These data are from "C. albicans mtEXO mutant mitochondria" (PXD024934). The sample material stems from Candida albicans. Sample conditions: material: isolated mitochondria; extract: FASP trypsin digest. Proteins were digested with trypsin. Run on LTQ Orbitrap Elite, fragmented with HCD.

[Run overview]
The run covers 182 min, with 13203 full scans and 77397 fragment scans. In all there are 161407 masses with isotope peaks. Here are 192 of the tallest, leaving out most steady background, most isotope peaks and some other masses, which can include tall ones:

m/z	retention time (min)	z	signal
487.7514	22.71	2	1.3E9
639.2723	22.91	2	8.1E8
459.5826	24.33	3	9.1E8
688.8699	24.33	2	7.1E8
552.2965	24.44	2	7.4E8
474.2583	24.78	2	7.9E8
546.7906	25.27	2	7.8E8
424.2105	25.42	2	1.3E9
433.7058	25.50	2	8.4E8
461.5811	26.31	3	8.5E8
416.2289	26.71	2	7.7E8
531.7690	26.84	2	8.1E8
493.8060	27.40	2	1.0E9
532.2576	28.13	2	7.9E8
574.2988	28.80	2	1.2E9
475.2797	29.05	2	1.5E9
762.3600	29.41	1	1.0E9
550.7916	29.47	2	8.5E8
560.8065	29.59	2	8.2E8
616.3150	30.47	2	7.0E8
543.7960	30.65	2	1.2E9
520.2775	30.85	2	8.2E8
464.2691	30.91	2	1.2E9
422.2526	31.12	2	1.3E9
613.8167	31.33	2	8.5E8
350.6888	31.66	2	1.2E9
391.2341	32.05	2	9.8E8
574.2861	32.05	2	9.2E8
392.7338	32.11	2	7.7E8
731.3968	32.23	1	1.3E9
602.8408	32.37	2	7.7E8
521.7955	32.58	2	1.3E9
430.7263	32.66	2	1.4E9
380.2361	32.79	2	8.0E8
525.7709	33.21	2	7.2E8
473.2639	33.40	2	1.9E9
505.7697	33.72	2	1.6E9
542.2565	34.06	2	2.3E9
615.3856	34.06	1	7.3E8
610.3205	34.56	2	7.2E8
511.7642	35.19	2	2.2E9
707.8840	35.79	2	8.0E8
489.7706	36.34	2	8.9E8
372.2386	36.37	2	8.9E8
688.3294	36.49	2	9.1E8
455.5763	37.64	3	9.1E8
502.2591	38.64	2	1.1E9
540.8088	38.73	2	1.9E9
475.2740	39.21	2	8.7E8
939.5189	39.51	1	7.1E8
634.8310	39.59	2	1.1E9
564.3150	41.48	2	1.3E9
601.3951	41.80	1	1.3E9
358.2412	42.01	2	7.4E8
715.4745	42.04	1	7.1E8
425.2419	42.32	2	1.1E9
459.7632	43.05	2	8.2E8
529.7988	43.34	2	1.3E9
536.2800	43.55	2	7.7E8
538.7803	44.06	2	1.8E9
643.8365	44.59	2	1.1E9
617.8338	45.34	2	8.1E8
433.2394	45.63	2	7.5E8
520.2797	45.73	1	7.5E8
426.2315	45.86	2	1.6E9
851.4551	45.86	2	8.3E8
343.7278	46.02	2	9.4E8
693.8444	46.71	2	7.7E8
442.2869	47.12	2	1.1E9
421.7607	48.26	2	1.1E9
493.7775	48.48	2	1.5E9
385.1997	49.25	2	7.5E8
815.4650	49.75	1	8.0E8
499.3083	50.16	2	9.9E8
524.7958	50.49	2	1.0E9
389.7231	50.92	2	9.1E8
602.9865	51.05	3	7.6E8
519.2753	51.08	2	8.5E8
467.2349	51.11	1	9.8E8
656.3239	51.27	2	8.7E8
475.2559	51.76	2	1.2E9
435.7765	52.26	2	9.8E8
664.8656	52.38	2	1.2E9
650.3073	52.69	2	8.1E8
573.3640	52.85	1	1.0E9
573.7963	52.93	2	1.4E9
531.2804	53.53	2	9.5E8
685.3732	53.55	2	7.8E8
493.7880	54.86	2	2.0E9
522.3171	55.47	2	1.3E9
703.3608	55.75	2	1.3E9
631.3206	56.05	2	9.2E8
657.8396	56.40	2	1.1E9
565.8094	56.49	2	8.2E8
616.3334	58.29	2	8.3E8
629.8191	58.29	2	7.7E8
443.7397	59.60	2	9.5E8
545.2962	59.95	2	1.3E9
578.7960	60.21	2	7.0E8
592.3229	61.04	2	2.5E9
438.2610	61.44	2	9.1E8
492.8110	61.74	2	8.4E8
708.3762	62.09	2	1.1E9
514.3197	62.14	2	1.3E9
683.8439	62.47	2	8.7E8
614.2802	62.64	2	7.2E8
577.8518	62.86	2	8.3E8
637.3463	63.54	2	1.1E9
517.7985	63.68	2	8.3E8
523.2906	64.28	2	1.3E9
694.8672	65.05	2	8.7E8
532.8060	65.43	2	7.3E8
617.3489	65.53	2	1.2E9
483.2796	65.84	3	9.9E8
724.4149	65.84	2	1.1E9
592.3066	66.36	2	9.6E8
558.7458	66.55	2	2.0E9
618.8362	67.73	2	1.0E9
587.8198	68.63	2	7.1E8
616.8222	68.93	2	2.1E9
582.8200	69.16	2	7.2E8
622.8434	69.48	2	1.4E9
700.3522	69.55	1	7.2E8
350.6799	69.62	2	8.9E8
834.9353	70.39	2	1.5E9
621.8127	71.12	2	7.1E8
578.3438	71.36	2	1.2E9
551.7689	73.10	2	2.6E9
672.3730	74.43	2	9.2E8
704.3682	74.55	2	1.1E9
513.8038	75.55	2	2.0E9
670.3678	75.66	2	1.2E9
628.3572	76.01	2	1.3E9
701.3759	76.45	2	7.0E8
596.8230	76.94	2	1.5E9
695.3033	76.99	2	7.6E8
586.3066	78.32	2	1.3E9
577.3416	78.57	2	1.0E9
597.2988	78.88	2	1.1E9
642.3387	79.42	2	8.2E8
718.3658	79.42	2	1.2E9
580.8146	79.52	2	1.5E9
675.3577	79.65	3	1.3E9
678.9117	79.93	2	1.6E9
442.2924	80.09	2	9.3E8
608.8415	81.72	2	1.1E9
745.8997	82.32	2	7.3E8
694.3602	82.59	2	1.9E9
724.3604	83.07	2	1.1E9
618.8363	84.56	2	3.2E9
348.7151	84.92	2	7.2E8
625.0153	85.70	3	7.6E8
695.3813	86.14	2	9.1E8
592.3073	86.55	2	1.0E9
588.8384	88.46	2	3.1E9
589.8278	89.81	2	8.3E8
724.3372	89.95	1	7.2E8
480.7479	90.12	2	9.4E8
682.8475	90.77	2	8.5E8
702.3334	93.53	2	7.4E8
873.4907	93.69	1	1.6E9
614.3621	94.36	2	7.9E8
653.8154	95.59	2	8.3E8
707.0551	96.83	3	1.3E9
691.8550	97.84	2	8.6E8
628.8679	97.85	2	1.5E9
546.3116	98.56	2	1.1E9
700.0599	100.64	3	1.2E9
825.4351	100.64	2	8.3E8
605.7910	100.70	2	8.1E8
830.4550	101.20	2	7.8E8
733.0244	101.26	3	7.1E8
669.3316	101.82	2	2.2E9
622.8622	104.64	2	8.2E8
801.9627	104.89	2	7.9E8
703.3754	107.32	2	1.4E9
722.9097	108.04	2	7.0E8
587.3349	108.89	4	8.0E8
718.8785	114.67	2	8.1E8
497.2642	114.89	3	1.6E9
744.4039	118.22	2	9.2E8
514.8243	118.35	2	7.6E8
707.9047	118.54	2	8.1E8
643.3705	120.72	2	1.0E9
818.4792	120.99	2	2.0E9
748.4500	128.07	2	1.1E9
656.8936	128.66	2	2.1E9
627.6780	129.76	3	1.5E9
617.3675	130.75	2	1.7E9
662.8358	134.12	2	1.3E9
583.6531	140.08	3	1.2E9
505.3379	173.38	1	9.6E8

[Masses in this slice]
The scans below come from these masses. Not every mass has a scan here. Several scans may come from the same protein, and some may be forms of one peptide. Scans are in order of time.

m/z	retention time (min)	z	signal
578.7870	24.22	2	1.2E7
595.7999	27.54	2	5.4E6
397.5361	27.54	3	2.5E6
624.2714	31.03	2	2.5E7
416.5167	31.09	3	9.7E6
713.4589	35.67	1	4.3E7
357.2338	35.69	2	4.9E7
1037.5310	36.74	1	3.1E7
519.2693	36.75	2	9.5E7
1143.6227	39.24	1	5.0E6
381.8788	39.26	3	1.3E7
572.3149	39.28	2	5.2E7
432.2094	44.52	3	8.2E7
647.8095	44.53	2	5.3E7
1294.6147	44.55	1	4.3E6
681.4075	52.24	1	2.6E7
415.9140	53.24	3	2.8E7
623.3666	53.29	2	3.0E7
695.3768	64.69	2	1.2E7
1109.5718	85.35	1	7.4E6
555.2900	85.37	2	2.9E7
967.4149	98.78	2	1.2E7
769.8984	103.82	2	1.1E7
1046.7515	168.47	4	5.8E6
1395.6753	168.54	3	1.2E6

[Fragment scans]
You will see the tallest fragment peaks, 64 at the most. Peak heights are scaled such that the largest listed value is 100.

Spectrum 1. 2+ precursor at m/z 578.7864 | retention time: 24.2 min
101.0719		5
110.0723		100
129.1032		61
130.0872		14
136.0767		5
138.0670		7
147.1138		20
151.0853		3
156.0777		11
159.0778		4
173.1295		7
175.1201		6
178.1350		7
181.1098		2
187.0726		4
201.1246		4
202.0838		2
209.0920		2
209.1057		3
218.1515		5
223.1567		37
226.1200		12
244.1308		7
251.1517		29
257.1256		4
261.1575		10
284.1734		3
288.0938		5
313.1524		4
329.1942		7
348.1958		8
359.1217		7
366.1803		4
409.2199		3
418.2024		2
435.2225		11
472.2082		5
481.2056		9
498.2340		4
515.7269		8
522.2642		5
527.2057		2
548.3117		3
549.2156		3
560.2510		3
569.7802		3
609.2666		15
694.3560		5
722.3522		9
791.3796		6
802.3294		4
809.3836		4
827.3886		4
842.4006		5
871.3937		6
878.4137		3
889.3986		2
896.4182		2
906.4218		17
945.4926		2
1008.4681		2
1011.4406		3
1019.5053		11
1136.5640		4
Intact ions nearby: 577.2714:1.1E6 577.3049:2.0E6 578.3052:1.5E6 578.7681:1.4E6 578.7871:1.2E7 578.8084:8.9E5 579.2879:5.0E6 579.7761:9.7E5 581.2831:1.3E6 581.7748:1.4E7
Annotated peaks:
immonium Q: 101.0719
immonium H: 110.0723
y1-H2O: 129.1032
y1-NH3: 130.0872
y1: 147.1138
LS-CO internal: 173.1295
LS internal: 201.1246
SN internal: 202.0838
a2: 223.1567
y2-NH3: 244.1308
b2: 251.1517
y2: 261.1575
DDQ internal: 359.1217
b3: 366.1803
y4: 435.2225
LDDQ internal: 472.2082
b4: 481.2056
y5: 548.3117
precursor-H2O++: 569.7802
b5: 609.2666
a6: 694.3560
b6: 722.3522
b7: 809.3836
b8-H2O: 878.4137
y8-NH3: 889.3986
b8: 896.4182
y8: 906.4218
y9: 1019.5053
Proposed peptide: HLDDQLSSNK [almost certain]
Protein: GPI ethanolamine phosphate transferase 2 (GPI7, Q8TGB2)

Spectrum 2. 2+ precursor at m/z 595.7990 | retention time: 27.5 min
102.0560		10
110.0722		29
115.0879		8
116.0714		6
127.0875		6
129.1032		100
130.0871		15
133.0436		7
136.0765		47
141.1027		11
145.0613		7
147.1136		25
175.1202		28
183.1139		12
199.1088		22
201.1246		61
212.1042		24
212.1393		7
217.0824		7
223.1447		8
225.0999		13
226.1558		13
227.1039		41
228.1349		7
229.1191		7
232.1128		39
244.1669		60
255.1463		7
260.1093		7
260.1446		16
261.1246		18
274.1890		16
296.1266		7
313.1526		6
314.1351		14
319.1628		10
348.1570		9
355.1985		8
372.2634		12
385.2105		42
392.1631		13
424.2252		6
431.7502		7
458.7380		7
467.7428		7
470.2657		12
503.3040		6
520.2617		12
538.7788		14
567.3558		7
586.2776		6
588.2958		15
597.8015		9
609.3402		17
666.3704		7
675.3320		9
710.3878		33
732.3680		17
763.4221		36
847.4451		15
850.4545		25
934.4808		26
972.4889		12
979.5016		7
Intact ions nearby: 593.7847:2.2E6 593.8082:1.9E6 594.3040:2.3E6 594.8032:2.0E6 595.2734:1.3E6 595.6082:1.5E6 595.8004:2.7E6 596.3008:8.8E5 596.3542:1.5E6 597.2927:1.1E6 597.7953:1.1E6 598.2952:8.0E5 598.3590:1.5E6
Annotated peaks:
immonium E: 102.0560
y1-H2O: 129.1032
y1-NH3: 130.0871
immonium Y: 136.0765
y1: 147.1136
b3: 212.1042
y2-H2O: 226.1558
y2: 244.1669
PES-H2O internal: 296.1266
PES internal: 314.1351
SPY internal: 348.1570
y3: 372.2634
PYM internal: 392.1631
y4: 503.3040
PYMK internal: 520.2617
y9++: 538.7788
y5: 666.3704
y6: 763.4221
y7: 850.4545
y8: 979.5016
Proposed peptide: GGPESPYMKPK [almost certain]
Protein: GPI ethanolamine phosphate transferase 2 (GPI7, Q8TGB2)

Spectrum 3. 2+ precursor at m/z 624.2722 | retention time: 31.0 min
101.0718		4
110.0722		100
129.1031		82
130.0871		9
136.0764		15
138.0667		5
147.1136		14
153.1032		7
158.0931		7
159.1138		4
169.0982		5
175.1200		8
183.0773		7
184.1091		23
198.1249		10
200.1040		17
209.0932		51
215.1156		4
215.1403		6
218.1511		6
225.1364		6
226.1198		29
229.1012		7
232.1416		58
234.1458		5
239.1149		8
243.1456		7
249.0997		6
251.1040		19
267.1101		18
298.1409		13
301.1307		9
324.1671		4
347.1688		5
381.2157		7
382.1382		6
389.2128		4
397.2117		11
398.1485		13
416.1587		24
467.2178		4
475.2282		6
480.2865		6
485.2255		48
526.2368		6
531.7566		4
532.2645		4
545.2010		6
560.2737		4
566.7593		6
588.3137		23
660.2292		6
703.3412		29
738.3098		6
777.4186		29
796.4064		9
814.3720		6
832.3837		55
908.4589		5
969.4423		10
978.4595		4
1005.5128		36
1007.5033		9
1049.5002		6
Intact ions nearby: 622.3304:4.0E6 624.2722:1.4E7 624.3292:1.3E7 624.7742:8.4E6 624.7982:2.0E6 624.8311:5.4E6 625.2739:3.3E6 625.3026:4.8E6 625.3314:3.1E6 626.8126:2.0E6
Annotated peaks:
immonium Q: 101.0718
immonium H: 110.0722
immonium Y: 136.0764
y1-NH3: 158.0931
y1: 175.1200
y2-NH3: 215.1156
y2: 232.1416
HE-CO internal: 239.1149
HE-H2O internal: 249.0997
a2: 251.1040
HE internal: 267.1101
YH internal: 301.1307
y3: 347.1688
HED internal: 382.1382
b3-H2O: 398.1485
b3: 416.1587
y4: 475.2282
y8++: 485.2255
b4: 545.2010
y9++: 566.7593
y5: 588.3137
b5: 660.2292
y6: 703.3412
y7-H2O: 814.3720
y7: 832.3837
y8: 969.4423
Proposed peptide: DYHEDLQDGR [almost certain]
Protein: Squalene synthase ERG9 (ERG9, A0A1D8PI71)

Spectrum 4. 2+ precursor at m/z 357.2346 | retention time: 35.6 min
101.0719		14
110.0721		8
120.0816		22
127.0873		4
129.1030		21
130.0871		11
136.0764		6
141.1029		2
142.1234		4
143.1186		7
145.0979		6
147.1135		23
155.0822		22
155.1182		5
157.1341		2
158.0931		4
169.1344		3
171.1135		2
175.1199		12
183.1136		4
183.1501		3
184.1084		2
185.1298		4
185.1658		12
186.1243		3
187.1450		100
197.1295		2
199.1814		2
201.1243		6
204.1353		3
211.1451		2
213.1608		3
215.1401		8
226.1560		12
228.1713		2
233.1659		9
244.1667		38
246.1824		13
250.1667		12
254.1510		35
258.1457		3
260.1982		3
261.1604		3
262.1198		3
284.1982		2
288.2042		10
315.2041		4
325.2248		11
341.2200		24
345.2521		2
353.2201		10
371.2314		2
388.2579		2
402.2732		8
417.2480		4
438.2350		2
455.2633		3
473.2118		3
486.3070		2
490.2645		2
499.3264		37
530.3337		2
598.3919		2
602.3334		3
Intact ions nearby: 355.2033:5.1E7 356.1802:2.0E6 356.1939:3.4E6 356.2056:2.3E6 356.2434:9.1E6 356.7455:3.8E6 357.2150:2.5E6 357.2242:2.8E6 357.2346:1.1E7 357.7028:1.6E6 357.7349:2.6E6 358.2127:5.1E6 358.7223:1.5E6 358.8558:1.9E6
Annotated peaks:
y1-H2O: 129.1030
y1-NH3: 130.0871
y1: 147.1135
a2: 187.1450
b2-H2O: 197.1295
b2: 215.1401
y2-H2O: 228.1713
y2: 246.1824
y5++: 250.1667
PGV internal: 254.1510
a3: 284.1982
y3: 345.2521
PGVV internal: 353.2201
y4: 402.2732
y5: 499.3264
Proposed peptide: TLPGVVK [almost certain]
Protein: Squalene synthase ERG9 (ERG9, A0A1D8PI71)

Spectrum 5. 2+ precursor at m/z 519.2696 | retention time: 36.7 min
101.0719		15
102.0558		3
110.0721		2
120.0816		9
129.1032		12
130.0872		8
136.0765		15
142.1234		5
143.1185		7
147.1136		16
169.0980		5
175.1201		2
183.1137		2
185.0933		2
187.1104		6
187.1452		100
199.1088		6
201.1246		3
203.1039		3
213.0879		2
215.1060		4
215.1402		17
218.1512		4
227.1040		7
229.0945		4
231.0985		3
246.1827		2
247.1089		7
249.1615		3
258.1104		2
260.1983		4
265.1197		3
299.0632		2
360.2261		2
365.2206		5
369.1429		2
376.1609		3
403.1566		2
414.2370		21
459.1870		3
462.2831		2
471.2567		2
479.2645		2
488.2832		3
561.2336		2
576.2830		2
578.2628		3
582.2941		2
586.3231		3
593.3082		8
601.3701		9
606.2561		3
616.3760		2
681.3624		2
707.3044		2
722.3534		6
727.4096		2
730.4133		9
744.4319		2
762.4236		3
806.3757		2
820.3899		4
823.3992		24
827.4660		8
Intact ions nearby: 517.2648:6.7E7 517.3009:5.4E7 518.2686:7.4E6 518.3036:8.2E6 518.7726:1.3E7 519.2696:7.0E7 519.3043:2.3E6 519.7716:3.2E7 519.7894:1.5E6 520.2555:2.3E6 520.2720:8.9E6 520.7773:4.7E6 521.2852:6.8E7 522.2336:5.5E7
Annotated peaks:
immonium E: 102.0558
immonium F: 120.0816
y1-H2O: 129.1032
y1-NH3: 130.0872
y1: 147.1136
a2: 187.1452
y2-NH3: 201.1246
TE-CO internal: 203.1039
TE-H2O internal: 213.0879
b2: 215.1402
y2: 218.1512
NN internal: 229.0945
TE internal: 231.0985
y3: 365.2206
NNF internal: 376.1609
TENN internal: 459.1870
y4: 479.2645
y5-NH3: 576.2830
y5: 593.3082
y6: 722.3534
y7-NH3: 806.3757
b7: 820.3899
y7: 823.3992
Proposed peptide: TLTENNFAK [almost certain]
Protein: Squalene synthase ERG9 (ERG9, A0A1D8PI71)

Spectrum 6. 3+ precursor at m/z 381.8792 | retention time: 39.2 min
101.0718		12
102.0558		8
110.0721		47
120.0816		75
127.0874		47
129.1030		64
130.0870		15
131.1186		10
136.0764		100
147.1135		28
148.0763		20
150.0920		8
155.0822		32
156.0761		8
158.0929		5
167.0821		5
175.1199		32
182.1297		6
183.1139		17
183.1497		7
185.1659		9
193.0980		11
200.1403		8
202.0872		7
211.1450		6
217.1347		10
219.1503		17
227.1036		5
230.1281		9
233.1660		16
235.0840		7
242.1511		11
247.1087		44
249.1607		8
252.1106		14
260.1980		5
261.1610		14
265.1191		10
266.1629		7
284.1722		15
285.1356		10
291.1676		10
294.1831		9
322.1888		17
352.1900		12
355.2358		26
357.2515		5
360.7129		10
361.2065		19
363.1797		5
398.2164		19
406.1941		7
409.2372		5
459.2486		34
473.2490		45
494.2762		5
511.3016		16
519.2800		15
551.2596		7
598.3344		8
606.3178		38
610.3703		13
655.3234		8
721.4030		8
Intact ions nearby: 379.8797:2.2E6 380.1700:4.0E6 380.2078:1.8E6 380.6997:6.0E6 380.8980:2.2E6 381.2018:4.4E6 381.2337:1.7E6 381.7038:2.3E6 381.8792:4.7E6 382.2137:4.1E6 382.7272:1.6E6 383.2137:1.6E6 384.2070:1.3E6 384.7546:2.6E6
Annotated peaks:
immonium Q: 101.0718
a1: 102.0558
immonium H: 110.0721
y1-H2O: 129.1030
y1-NH3: 130.0870
immonium Y: 136.0764
y1: 147.1135
a2: 265.1191
y2-H2O: 266.1629
y2: 284.1722
y6-NH3++: 361.2065
y3: 398.2164
y4-NH3: 494.2762
y4: 511.3016
y5: 610.3703
y6-NH3: 721.4030
Proposed peptide: EYIQVINHK [almost certain]
Protein: Squalene synthase ERG9 (ERG9, A0A1D8PI71)

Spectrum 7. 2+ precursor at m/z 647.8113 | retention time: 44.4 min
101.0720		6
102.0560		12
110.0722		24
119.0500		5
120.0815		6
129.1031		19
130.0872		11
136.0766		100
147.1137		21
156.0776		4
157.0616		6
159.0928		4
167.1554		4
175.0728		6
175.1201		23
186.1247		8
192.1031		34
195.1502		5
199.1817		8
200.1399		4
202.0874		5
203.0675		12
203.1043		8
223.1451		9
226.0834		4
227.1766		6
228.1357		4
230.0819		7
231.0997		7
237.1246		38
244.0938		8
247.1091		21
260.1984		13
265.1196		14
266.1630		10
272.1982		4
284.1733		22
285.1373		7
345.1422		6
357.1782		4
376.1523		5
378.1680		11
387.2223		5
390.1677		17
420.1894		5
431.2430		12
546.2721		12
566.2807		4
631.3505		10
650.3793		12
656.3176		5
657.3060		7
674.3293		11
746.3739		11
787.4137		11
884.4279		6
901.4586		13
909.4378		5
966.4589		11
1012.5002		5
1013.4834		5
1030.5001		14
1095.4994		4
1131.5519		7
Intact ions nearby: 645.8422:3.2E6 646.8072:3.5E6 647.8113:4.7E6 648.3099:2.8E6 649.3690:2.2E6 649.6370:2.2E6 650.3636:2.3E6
Annotated peaks:
immonium Q: 101.0720
immonium E: 102.0560
immonium H: 110.0722
immonium F: 120.0815
y1-H2O: 129.1031
y1-NH3: 130.0872
immonium Y: 136.0766
y1: 147.1137
NL-CO internal: 200.1399
TE-CO internal: 203.1043
EN-H2O internal: 226.0834
NL internal: 228.1357
TE internal: 231.0997
a2: 237.1246
EN internal: 244.0938
b2-H2O: 247.1091
b2: 265.1196
y2-H2O: 266.1630
y2: 284.1733
FH internal: 285.1373
TEN internal: 345.1422
ENL internal: 357.1782
b3-H2O: 376.1523
y3: 431.2430
y4: 546.2721
y9++: 566.2807
y5-H2O: 656.3176
y5-NH3: 657.3060
y5: 674.3293
y6: 787.4137
y7-NH3: 884.4279
y7: 901.4586
y8-H2O: 1012.5002
y8-NH3: 1013.4834
y8: 1030.5001
y9: 1131.5519
Proposed peptide: YTENLQDFHK [almost certain]
Protein: Squalene synthase ERG9 (ERG9, A0A1D8PI71)

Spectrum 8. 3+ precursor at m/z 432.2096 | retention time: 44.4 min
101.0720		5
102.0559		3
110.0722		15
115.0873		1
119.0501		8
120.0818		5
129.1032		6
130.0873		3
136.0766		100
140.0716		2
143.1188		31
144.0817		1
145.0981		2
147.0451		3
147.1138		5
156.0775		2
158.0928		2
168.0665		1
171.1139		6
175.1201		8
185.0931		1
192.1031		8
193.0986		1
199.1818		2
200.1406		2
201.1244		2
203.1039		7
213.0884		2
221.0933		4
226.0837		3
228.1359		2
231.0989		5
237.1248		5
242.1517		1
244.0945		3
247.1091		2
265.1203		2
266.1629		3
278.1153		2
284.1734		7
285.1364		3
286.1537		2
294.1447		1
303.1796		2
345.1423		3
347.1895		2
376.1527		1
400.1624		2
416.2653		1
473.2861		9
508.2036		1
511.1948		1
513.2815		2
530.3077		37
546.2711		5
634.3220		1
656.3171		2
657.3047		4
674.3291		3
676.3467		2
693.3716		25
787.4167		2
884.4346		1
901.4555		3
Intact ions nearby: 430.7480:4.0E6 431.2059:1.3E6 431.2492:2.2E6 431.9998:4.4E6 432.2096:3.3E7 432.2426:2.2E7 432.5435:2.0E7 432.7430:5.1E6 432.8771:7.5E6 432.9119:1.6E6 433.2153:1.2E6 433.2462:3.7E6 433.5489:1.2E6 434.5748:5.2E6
Same neutral mass as scan 7, in a different charge state and at about the same time. Shared peaks include scan 7's b2, y1, y2, y4, y5, y6 and y7.
Annotated peaks:
immonium Q: 101.0720
immonium E: 102.0559
immonium H: 110.0722
immonium F: 120.0818
y1-H2O: 129.1032
y1-NH3: 130.0873
immonium Y: 136.0766
y1: 147.1138
NL-CO internal: 200.1406
TE-CO internal: 203.1039
TE-H2O internal: 213.0884
EN-H2O internal: 226.0837
NL internal: 228.1359
TE internal: 231.0989
a2: 237.1248
LQ internal: 242.1517
EN internal: 244.0945
b2-H2O: 247.1091
b2: 265.1203
y2-H2O: 266.1629
y2: 284.1734
FH internal: 285.1364
TEN internal: 345.1423
b3-H2O: 376.1527
DFH internal: 400.1624
b4: 508.2036
y4: 546.2711
y5-H2O: 656.3171
y5-NH3: 657.3047
y5: 674.3291
y6: 787.4167
y7-NH3: 884.4346
y7: 901.4555
Proposed peptide: YTENLQDFHK [almost certain]
Protein: Squalene synthase ERG9 (ERG9, A0A1D8PI71)
Probably co-isolated: GLYGGLQR, charge 2, m/z 432.24; its peaks: b2 171.1139, y1 175.1201, y2 303.1796, y3 416.2653, y4 473.2861, y5 530.3077, y6 693.3716

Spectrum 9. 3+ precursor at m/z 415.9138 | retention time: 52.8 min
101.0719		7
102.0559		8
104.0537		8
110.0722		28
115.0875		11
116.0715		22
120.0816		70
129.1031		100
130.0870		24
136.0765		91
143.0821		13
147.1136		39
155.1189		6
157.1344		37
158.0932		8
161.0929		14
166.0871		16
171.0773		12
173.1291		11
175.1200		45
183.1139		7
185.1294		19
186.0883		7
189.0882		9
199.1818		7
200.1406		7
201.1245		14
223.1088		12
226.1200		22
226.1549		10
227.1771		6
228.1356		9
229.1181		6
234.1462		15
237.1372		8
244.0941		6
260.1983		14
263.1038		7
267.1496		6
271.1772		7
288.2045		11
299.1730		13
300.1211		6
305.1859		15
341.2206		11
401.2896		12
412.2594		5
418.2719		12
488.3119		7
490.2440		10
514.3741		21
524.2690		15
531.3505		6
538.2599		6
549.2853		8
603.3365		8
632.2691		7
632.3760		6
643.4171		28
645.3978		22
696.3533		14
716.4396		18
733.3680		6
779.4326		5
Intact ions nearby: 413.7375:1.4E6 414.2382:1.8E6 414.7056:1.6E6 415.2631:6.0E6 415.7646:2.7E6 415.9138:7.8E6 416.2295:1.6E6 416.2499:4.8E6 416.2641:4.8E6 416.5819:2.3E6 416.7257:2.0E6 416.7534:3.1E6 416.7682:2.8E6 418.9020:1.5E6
Annotated peaks:
immonium Q: 101.0719
y1-H2O: 129.1031
y1-NH3: 130.0870
immonium Y: 136.0765
y1: 147.1136
y2: 260.1983
y4: 488.3119
y6: 779.4326
Proposed peptide: LKPQYQDIIK [highly likely]
Protein: Squalene synthase ERG9 (ERG9, A0A1D8PI71)

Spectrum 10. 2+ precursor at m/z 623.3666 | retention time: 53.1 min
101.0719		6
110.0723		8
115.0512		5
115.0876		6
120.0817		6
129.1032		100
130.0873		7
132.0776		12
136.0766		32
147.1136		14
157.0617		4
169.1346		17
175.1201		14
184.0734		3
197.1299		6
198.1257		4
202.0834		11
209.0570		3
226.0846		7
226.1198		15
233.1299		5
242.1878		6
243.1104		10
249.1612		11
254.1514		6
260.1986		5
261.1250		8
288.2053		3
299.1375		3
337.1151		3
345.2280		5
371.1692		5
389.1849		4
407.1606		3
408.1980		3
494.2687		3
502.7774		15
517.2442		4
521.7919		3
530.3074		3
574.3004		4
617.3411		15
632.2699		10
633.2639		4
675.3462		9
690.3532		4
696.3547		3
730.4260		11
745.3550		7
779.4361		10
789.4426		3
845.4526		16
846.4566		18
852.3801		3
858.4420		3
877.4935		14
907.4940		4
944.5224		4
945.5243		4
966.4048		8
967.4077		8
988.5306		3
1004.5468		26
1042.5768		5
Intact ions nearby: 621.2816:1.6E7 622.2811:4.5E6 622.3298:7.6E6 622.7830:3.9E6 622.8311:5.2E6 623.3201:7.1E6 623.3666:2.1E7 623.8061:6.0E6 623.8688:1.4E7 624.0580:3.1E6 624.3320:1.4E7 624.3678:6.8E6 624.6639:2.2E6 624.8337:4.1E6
Same neutral mass as scan 9, in a different charge state and at about the same time. Shared peaks include scan 9's y1, y2 and y6.
Annotated peaks:
immonium Q: 101.0719
y1-H2O: 129.1032
y1-NH3: 130.0873
immonium Y: 136.0766
y1: 147.1136
b2: 242.1878
y2: 260.1986
PQY internal: 389.1849
YQD internal: 407.1606
y8-NH3++: 494.2687
y8++: 502.7774
PQYQ internal: 517.2442
PQYQD internal: 632.2699
PQYQDI internal: 745.3550
y6: 779.4361
y7: 907.4940
y8: 1004.5468
Proposed peptide: LKPQYQDIIK [almost certain]
Protein: Squalene synthase ERG9 (ERG9, A0A1D8PI71)

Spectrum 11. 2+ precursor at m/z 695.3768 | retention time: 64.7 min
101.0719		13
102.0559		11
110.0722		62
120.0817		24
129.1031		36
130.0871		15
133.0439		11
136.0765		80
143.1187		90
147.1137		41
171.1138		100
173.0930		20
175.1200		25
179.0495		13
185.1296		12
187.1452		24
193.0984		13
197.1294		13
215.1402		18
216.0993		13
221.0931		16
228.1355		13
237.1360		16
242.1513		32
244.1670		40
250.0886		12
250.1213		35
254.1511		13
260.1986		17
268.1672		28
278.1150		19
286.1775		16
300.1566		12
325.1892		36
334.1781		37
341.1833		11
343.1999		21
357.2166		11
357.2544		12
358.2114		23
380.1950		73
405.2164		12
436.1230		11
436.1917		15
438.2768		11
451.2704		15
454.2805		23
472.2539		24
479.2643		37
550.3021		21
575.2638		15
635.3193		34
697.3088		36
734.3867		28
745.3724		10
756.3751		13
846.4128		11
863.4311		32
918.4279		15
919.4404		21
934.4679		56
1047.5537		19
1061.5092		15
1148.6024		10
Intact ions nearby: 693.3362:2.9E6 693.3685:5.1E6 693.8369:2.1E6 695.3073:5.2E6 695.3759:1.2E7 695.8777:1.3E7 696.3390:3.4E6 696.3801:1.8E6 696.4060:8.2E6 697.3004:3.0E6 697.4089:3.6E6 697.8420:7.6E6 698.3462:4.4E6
Annotated peaks:
immonium E: 102.0559
y1-H2O: 129.1031
y1-NH3: 130.0871
immonium Y: 136.0765
a2: 143.1187
y1: 147.1137
b2: 171.1138
AT internal: 173.0930
LA internal: 185.1296
TL-CO internal: 187.1452
TL-H2O internal: 197.1294
TL internal: 215.1402
b3: 242.1513
y2: 244.1670
YN-CO internal: 250.1213
ATL-H2O internal: 268.1672
YN internal: 278.1150
ATL internal: 286.1775
AEV internal: 300.1566
b4-H2O: 325.1892
y3-NH3: 341.1833
b4: 343.1999
ATLA internal: 357.2166
y3: 358.2114
b5-H2O: 438.2768
y4: 472.2539
y5: 635.3193
y6: 734.3867
y7: 863.4311
y8: 934.4679
y9: 1047.5537
y10: 1148.6024
Proposed peptide: AVATLAEVYNNPK [almost certain]
Protein: Squalene synthase ERG9 (ERG9, A0A1D8PI71)

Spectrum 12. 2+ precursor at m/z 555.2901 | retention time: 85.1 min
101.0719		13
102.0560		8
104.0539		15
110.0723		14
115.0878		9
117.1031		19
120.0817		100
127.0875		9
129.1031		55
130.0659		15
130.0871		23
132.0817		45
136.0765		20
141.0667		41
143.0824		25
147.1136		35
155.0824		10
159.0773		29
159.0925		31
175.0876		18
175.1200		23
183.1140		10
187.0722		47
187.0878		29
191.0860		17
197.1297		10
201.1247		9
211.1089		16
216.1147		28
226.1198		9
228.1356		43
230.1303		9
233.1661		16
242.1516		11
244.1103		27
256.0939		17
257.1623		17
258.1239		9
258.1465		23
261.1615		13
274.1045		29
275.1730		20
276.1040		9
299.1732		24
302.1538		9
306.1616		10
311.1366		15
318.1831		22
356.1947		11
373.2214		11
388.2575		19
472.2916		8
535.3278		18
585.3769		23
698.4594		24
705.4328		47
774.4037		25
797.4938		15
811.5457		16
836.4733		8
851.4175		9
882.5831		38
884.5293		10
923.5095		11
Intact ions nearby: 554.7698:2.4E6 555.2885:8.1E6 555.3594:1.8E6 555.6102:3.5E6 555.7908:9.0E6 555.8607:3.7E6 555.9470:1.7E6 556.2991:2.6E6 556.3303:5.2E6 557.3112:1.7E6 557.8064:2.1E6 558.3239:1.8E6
Annotated peaks:
immonium Q: 101.0719
immonium M: 104.0539
immonium F: 120.0817
y1-H2O: 129.1031
y1-NH3: 130.0871
y1: 147.1136
a2: 159.0773
b2: 187.0722
b3-H2O: 256.0939
y2-H2O: 257.1623
y2-NH3: 258.1465
b3: 274.1045
y2: 275.1730
SMG internal: 276.1040
MGL internal: 302.1538
GLF internal: 318.1831
y3: 388.2575
y4: 535.3278
y6: 705.4328
y7: 836.4733
y8: 923.5095
Proposed peptide: ADSMGLFLQK [almost certain]
Protein: Squalene synthase ERG9 (ERG9, A0A1D8PI71)

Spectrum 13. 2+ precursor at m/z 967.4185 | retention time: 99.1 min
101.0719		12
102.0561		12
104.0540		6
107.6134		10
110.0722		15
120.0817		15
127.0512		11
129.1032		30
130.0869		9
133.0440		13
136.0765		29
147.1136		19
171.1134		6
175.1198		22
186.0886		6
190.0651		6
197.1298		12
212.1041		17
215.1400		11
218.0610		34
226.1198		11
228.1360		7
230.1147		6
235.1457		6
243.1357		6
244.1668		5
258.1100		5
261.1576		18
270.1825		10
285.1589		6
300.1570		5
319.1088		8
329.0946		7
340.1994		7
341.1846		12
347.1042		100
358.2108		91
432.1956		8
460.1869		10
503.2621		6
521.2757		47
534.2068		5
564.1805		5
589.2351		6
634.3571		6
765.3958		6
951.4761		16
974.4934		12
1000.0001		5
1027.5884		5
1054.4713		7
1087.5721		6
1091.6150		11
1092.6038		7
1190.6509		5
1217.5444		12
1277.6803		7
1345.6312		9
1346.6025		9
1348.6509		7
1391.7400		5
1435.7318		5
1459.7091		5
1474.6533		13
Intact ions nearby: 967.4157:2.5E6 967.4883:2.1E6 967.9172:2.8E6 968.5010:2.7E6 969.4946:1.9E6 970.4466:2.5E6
Annotated peaks:
immonium Q: 101.0719
immonium E: 102.0561
immonium M: 104.0540
y1-H2O: 129.1032
y1-NH3: 130.0869
a1: 133.0440
immonium Y: 136.0765
y1: 147.1136
a2: 190.0651
PN internal: 212.1041
EI-CO internal: 215.1400
b2: 218.0610
EQ-CO internal: 230.1147
EI internal: 243.1357
EQ internal: 258.1100
y2: 261.1576
GEI internal: 300.1570
a3: 319.1088
b3-H2O: 329.0946
y3-H2O: 340.1994
y3-NH3: 341.1846
b3: 347.1042
y3: 358.2108
a4: 432.1956
b4: 460.1869
y4-H2O: 503.2621
y4: 521.2757
C[+57.0215]EMI internal: 534.2068
b5: 589.2351
y5: 634.3571
y6: 765.3958
y8: 1054.4713
y9: 1217.5444
y11: 1474.6533
Proposed peptide: C[+57.0215]GEIEQYC[+57.0215]EMIYPNK [almost certain]
Protein: Squalene synthase ERG9 (ERG9, A0A1D8PI71)

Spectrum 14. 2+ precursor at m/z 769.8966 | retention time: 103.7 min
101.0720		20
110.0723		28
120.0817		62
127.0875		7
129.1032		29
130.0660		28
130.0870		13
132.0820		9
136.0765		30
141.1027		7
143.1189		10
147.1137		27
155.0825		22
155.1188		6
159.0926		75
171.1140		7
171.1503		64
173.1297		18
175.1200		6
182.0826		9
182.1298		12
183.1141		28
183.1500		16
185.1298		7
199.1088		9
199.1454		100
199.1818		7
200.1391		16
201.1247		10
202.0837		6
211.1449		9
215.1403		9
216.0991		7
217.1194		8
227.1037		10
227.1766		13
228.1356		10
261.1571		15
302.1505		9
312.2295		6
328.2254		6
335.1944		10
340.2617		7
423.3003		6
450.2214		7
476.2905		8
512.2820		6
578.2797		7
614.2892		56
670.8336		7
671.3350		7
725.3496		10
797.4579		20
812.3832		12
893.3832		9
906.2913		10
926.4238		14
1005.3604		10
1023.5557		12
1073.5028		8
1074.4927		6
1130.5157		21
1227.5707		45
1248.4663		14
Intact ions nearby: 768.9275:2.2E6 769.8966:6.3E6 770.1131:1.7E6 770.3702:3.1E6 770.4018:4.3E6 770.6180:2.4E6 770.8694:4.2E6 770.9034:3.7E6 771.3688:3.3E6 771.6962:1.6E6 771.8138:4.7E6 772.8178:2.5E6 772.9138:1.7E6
Annotated peaks:
immonium Q: 101.0720
immonium F: 120.0817
PG-CO internal: 127.0875
y1-H2O: 129.1032
y1-NH3: 130.0870
y1: 147.1137
PG internal: 155.0825
a2: 171.1503
LP-CO internal: 183.1500
b2: 199.1454
NS internal: 202.0837
LP internal: 211.1449
PGF internal: 302.1505
b3: 312.2295
y3: 335.1944
y4: 450.2214
y5: 578.2797
y11++: 614.2892
y12++: 670.8336
y12++ M+1: 671.3350
y6: 725.3496
y7: 812.3832
y8: 926.4238
y9: 1073.5028
y10: 1130.5157
y11: 1227.5707
Proposed peptide: VVLPGFNSFQDSTK [almost certain]
Protein: GPI ethanolamine phosphate transferase 2 (GPI7, Q8TGB2)

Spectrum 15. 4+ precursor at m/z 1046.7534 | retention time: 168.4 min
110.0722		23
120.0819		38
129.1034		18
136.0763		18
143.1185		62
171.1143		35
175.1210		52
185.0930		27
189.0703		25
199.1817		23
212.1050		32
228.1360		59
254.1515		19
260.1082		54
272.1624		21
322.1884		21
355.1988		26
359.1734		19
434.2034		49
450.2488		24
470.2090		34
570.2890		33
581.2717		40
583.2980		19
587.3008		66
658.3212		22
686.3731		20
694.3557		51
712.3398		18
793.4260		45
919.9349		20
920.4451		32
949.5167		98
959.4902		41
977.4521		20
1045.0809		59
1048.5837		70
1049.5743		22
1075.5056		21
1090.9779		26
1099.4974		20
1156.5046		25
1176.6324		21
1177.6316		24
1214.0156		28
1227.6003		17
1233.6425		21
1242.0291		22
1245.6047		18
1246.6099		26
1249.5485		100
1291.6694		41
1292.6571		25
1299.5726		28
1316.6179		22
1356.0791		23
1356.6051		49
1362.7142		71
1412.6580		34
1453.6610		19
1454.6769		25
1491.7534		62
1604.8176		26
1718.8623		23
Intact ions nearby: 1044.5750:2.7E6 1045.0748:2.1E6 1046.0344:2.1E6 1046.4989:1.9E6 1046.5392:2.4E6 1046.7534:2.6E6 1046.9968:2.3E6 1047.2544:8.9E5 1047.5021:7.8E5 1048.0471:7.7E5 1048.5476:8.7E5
Annotated peaks:
immonium H: 110.0722
immonium F: 120.0819
a2: 143.1185
b2: 171.1143
y1: 175.1210
b3-H2O: 254.1515
b3: 272.1624
y2: 322.1884
b4-H2O: 355.1988
PNF internal: 359.1734
y3: 450.2488
b7-H2O: 570.2890
y4: 587.3008
PNFLDA internal: 658.3212
y5: 686.3731
y15++: 919.9349
y7: 959.4902
y16++: 977.4521
y19++: 1156.5046
y20++: 1214.0156
b13-H2O: 1227.6003
b13: 1245.6047
b13 M+1: 1246.6099
y21++: 1249.5485
y10-NH3: 1299.5726
y10: 1316.6179
y23++: 1356.0791
y24++: 1412.6580
y11: 1453.6610
y11 M+1: 1454.6769
Proposed peptide: GITTGGTPNFLDAILNVADDQDDSQGLHNQDSWVHQFR via the M+2 peak [highly likely]
Protein: GPI ethanolamine phosphate transferase 2 (GPI7, Q8TGB2)

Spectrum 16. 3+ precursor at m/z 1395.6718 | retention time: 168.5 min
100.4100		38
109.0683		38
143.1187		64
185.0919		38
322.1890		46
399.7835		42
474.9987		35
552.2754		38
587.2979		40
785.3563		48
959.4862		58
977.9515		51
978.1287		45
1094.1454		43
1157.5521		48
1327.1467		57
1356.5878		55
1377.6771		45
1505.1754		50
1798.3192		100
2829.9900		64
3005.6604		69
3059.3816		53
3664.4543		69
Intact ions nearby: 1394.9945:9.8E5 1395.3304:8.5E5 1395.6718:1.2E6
Annotated peaks:
a2: 143.1187
y2: 322.1890
y4: 587.2979
y7: 959.4862
y16++: 977.9515
b12-NH3: 1157.5521
y23++: 1356.5878
y26++: 1505.1754
y31++: 1798.3192
Proposed peptide: GITTGGTPNFLDAILNVADDQDDSQGLHN[+0.9840]QDSWVHQFR via the M+2 peak [less likely]; alternatively GITTGGTPNFLDAILNVADDQDDSQ[+0.9840]GLHNQDSWVHQFR via the M+2 peak [less likely]; alternatively GITTGGTPNFLDAILNVADDQDDSQGLHNQ[+0.9840]DSWVHQFR via the M+2 peak [less likely]
Protein: GPI ethanolamine phosphate transferase 2 (GPI7, Q8TGB2), if the peptide is right

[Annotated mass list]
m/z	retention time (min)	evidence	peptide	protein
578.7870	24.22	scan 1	HLDDQLSSNK	GPI7
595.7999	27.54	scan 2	GGPESPYMKPK	GPI7
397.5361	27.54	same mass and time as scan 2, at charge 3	GGPESPYMKPK	GPI7
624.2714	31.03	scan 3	DYHEDLQDGR	ERG9
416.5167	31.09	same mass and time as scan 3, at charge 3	DYHEDLQDGR	ERG9
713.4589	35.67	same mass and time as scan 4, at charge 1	TLPGVVK	ERG9
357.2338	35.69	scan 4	TLPGVVK	ERG9
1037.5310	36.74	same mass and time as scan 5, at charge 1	TLTENNFAK	ERG9
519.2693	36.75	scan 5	TLTENNFAK	ERG9
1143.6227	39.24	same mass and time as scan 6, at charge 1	EYIQVINHK	ERG9
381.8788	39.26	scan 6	EYIQVINHK	ERG9
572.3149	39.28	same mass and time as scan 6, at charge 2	EYIQVINHK	ERG9
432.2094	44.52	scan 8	YTENLQDFHK	ERG9
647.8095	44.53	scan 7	YTENLQDFHK	ERG9
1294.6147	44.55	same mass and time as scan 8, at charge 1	YTENLQDFHK	ERG9
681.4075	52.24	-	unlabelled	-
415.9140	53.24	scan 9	LKPQYQDIIK	ERG9
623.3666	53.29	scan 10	LKPQYQDIIK	ERG9
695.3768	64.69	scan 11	AVATLAEVYNNPK	ERG9
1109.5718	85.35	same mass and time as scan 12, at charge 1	ADSMGLFLQK	ERG9
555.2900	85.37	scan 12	ADSMGLFLQK	ERG9
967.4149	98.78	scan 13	C[+57.0215]GEIEQYC[+57.0215]EMIYPNK	ERG9
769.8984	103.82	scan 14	VVLPGFNSFQDSTK	GPI7
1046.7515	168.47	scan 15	GITTGGTPNFLDAILNVADDQDDSQGLHNQDSWVHQFR via the M+2 peak	GPI7
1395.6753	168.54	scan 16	GITTGGTPNFLDAILNVADDQDDSQGLHN[+0.9840]QDSWVHQFR via the M+2 peak (only a guess)	GPI7, if the peptide is right

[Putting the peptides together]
- Scans 1, 2, 14 and 15: 4 peptides of GPI ethanolamine phosphate transferase 2 (GPI7, Q8TGB2). These scans cover residues 35-48, 114-151, 198-207 and 225-235 of its 885 residues. Scan 16 may belong here too.
- Scans 3, 4, 5, 6, 7, 8, 9, 10, 11, 12 and 13: 9 peptides of Squalene synthase ERG9 (ERG9, A0A1D8PI71). These scans cover residues 136-145, 203-221, 227-236, 247-256, 307-319, 341-347, 351-359 and 374-388 of its 448 residues.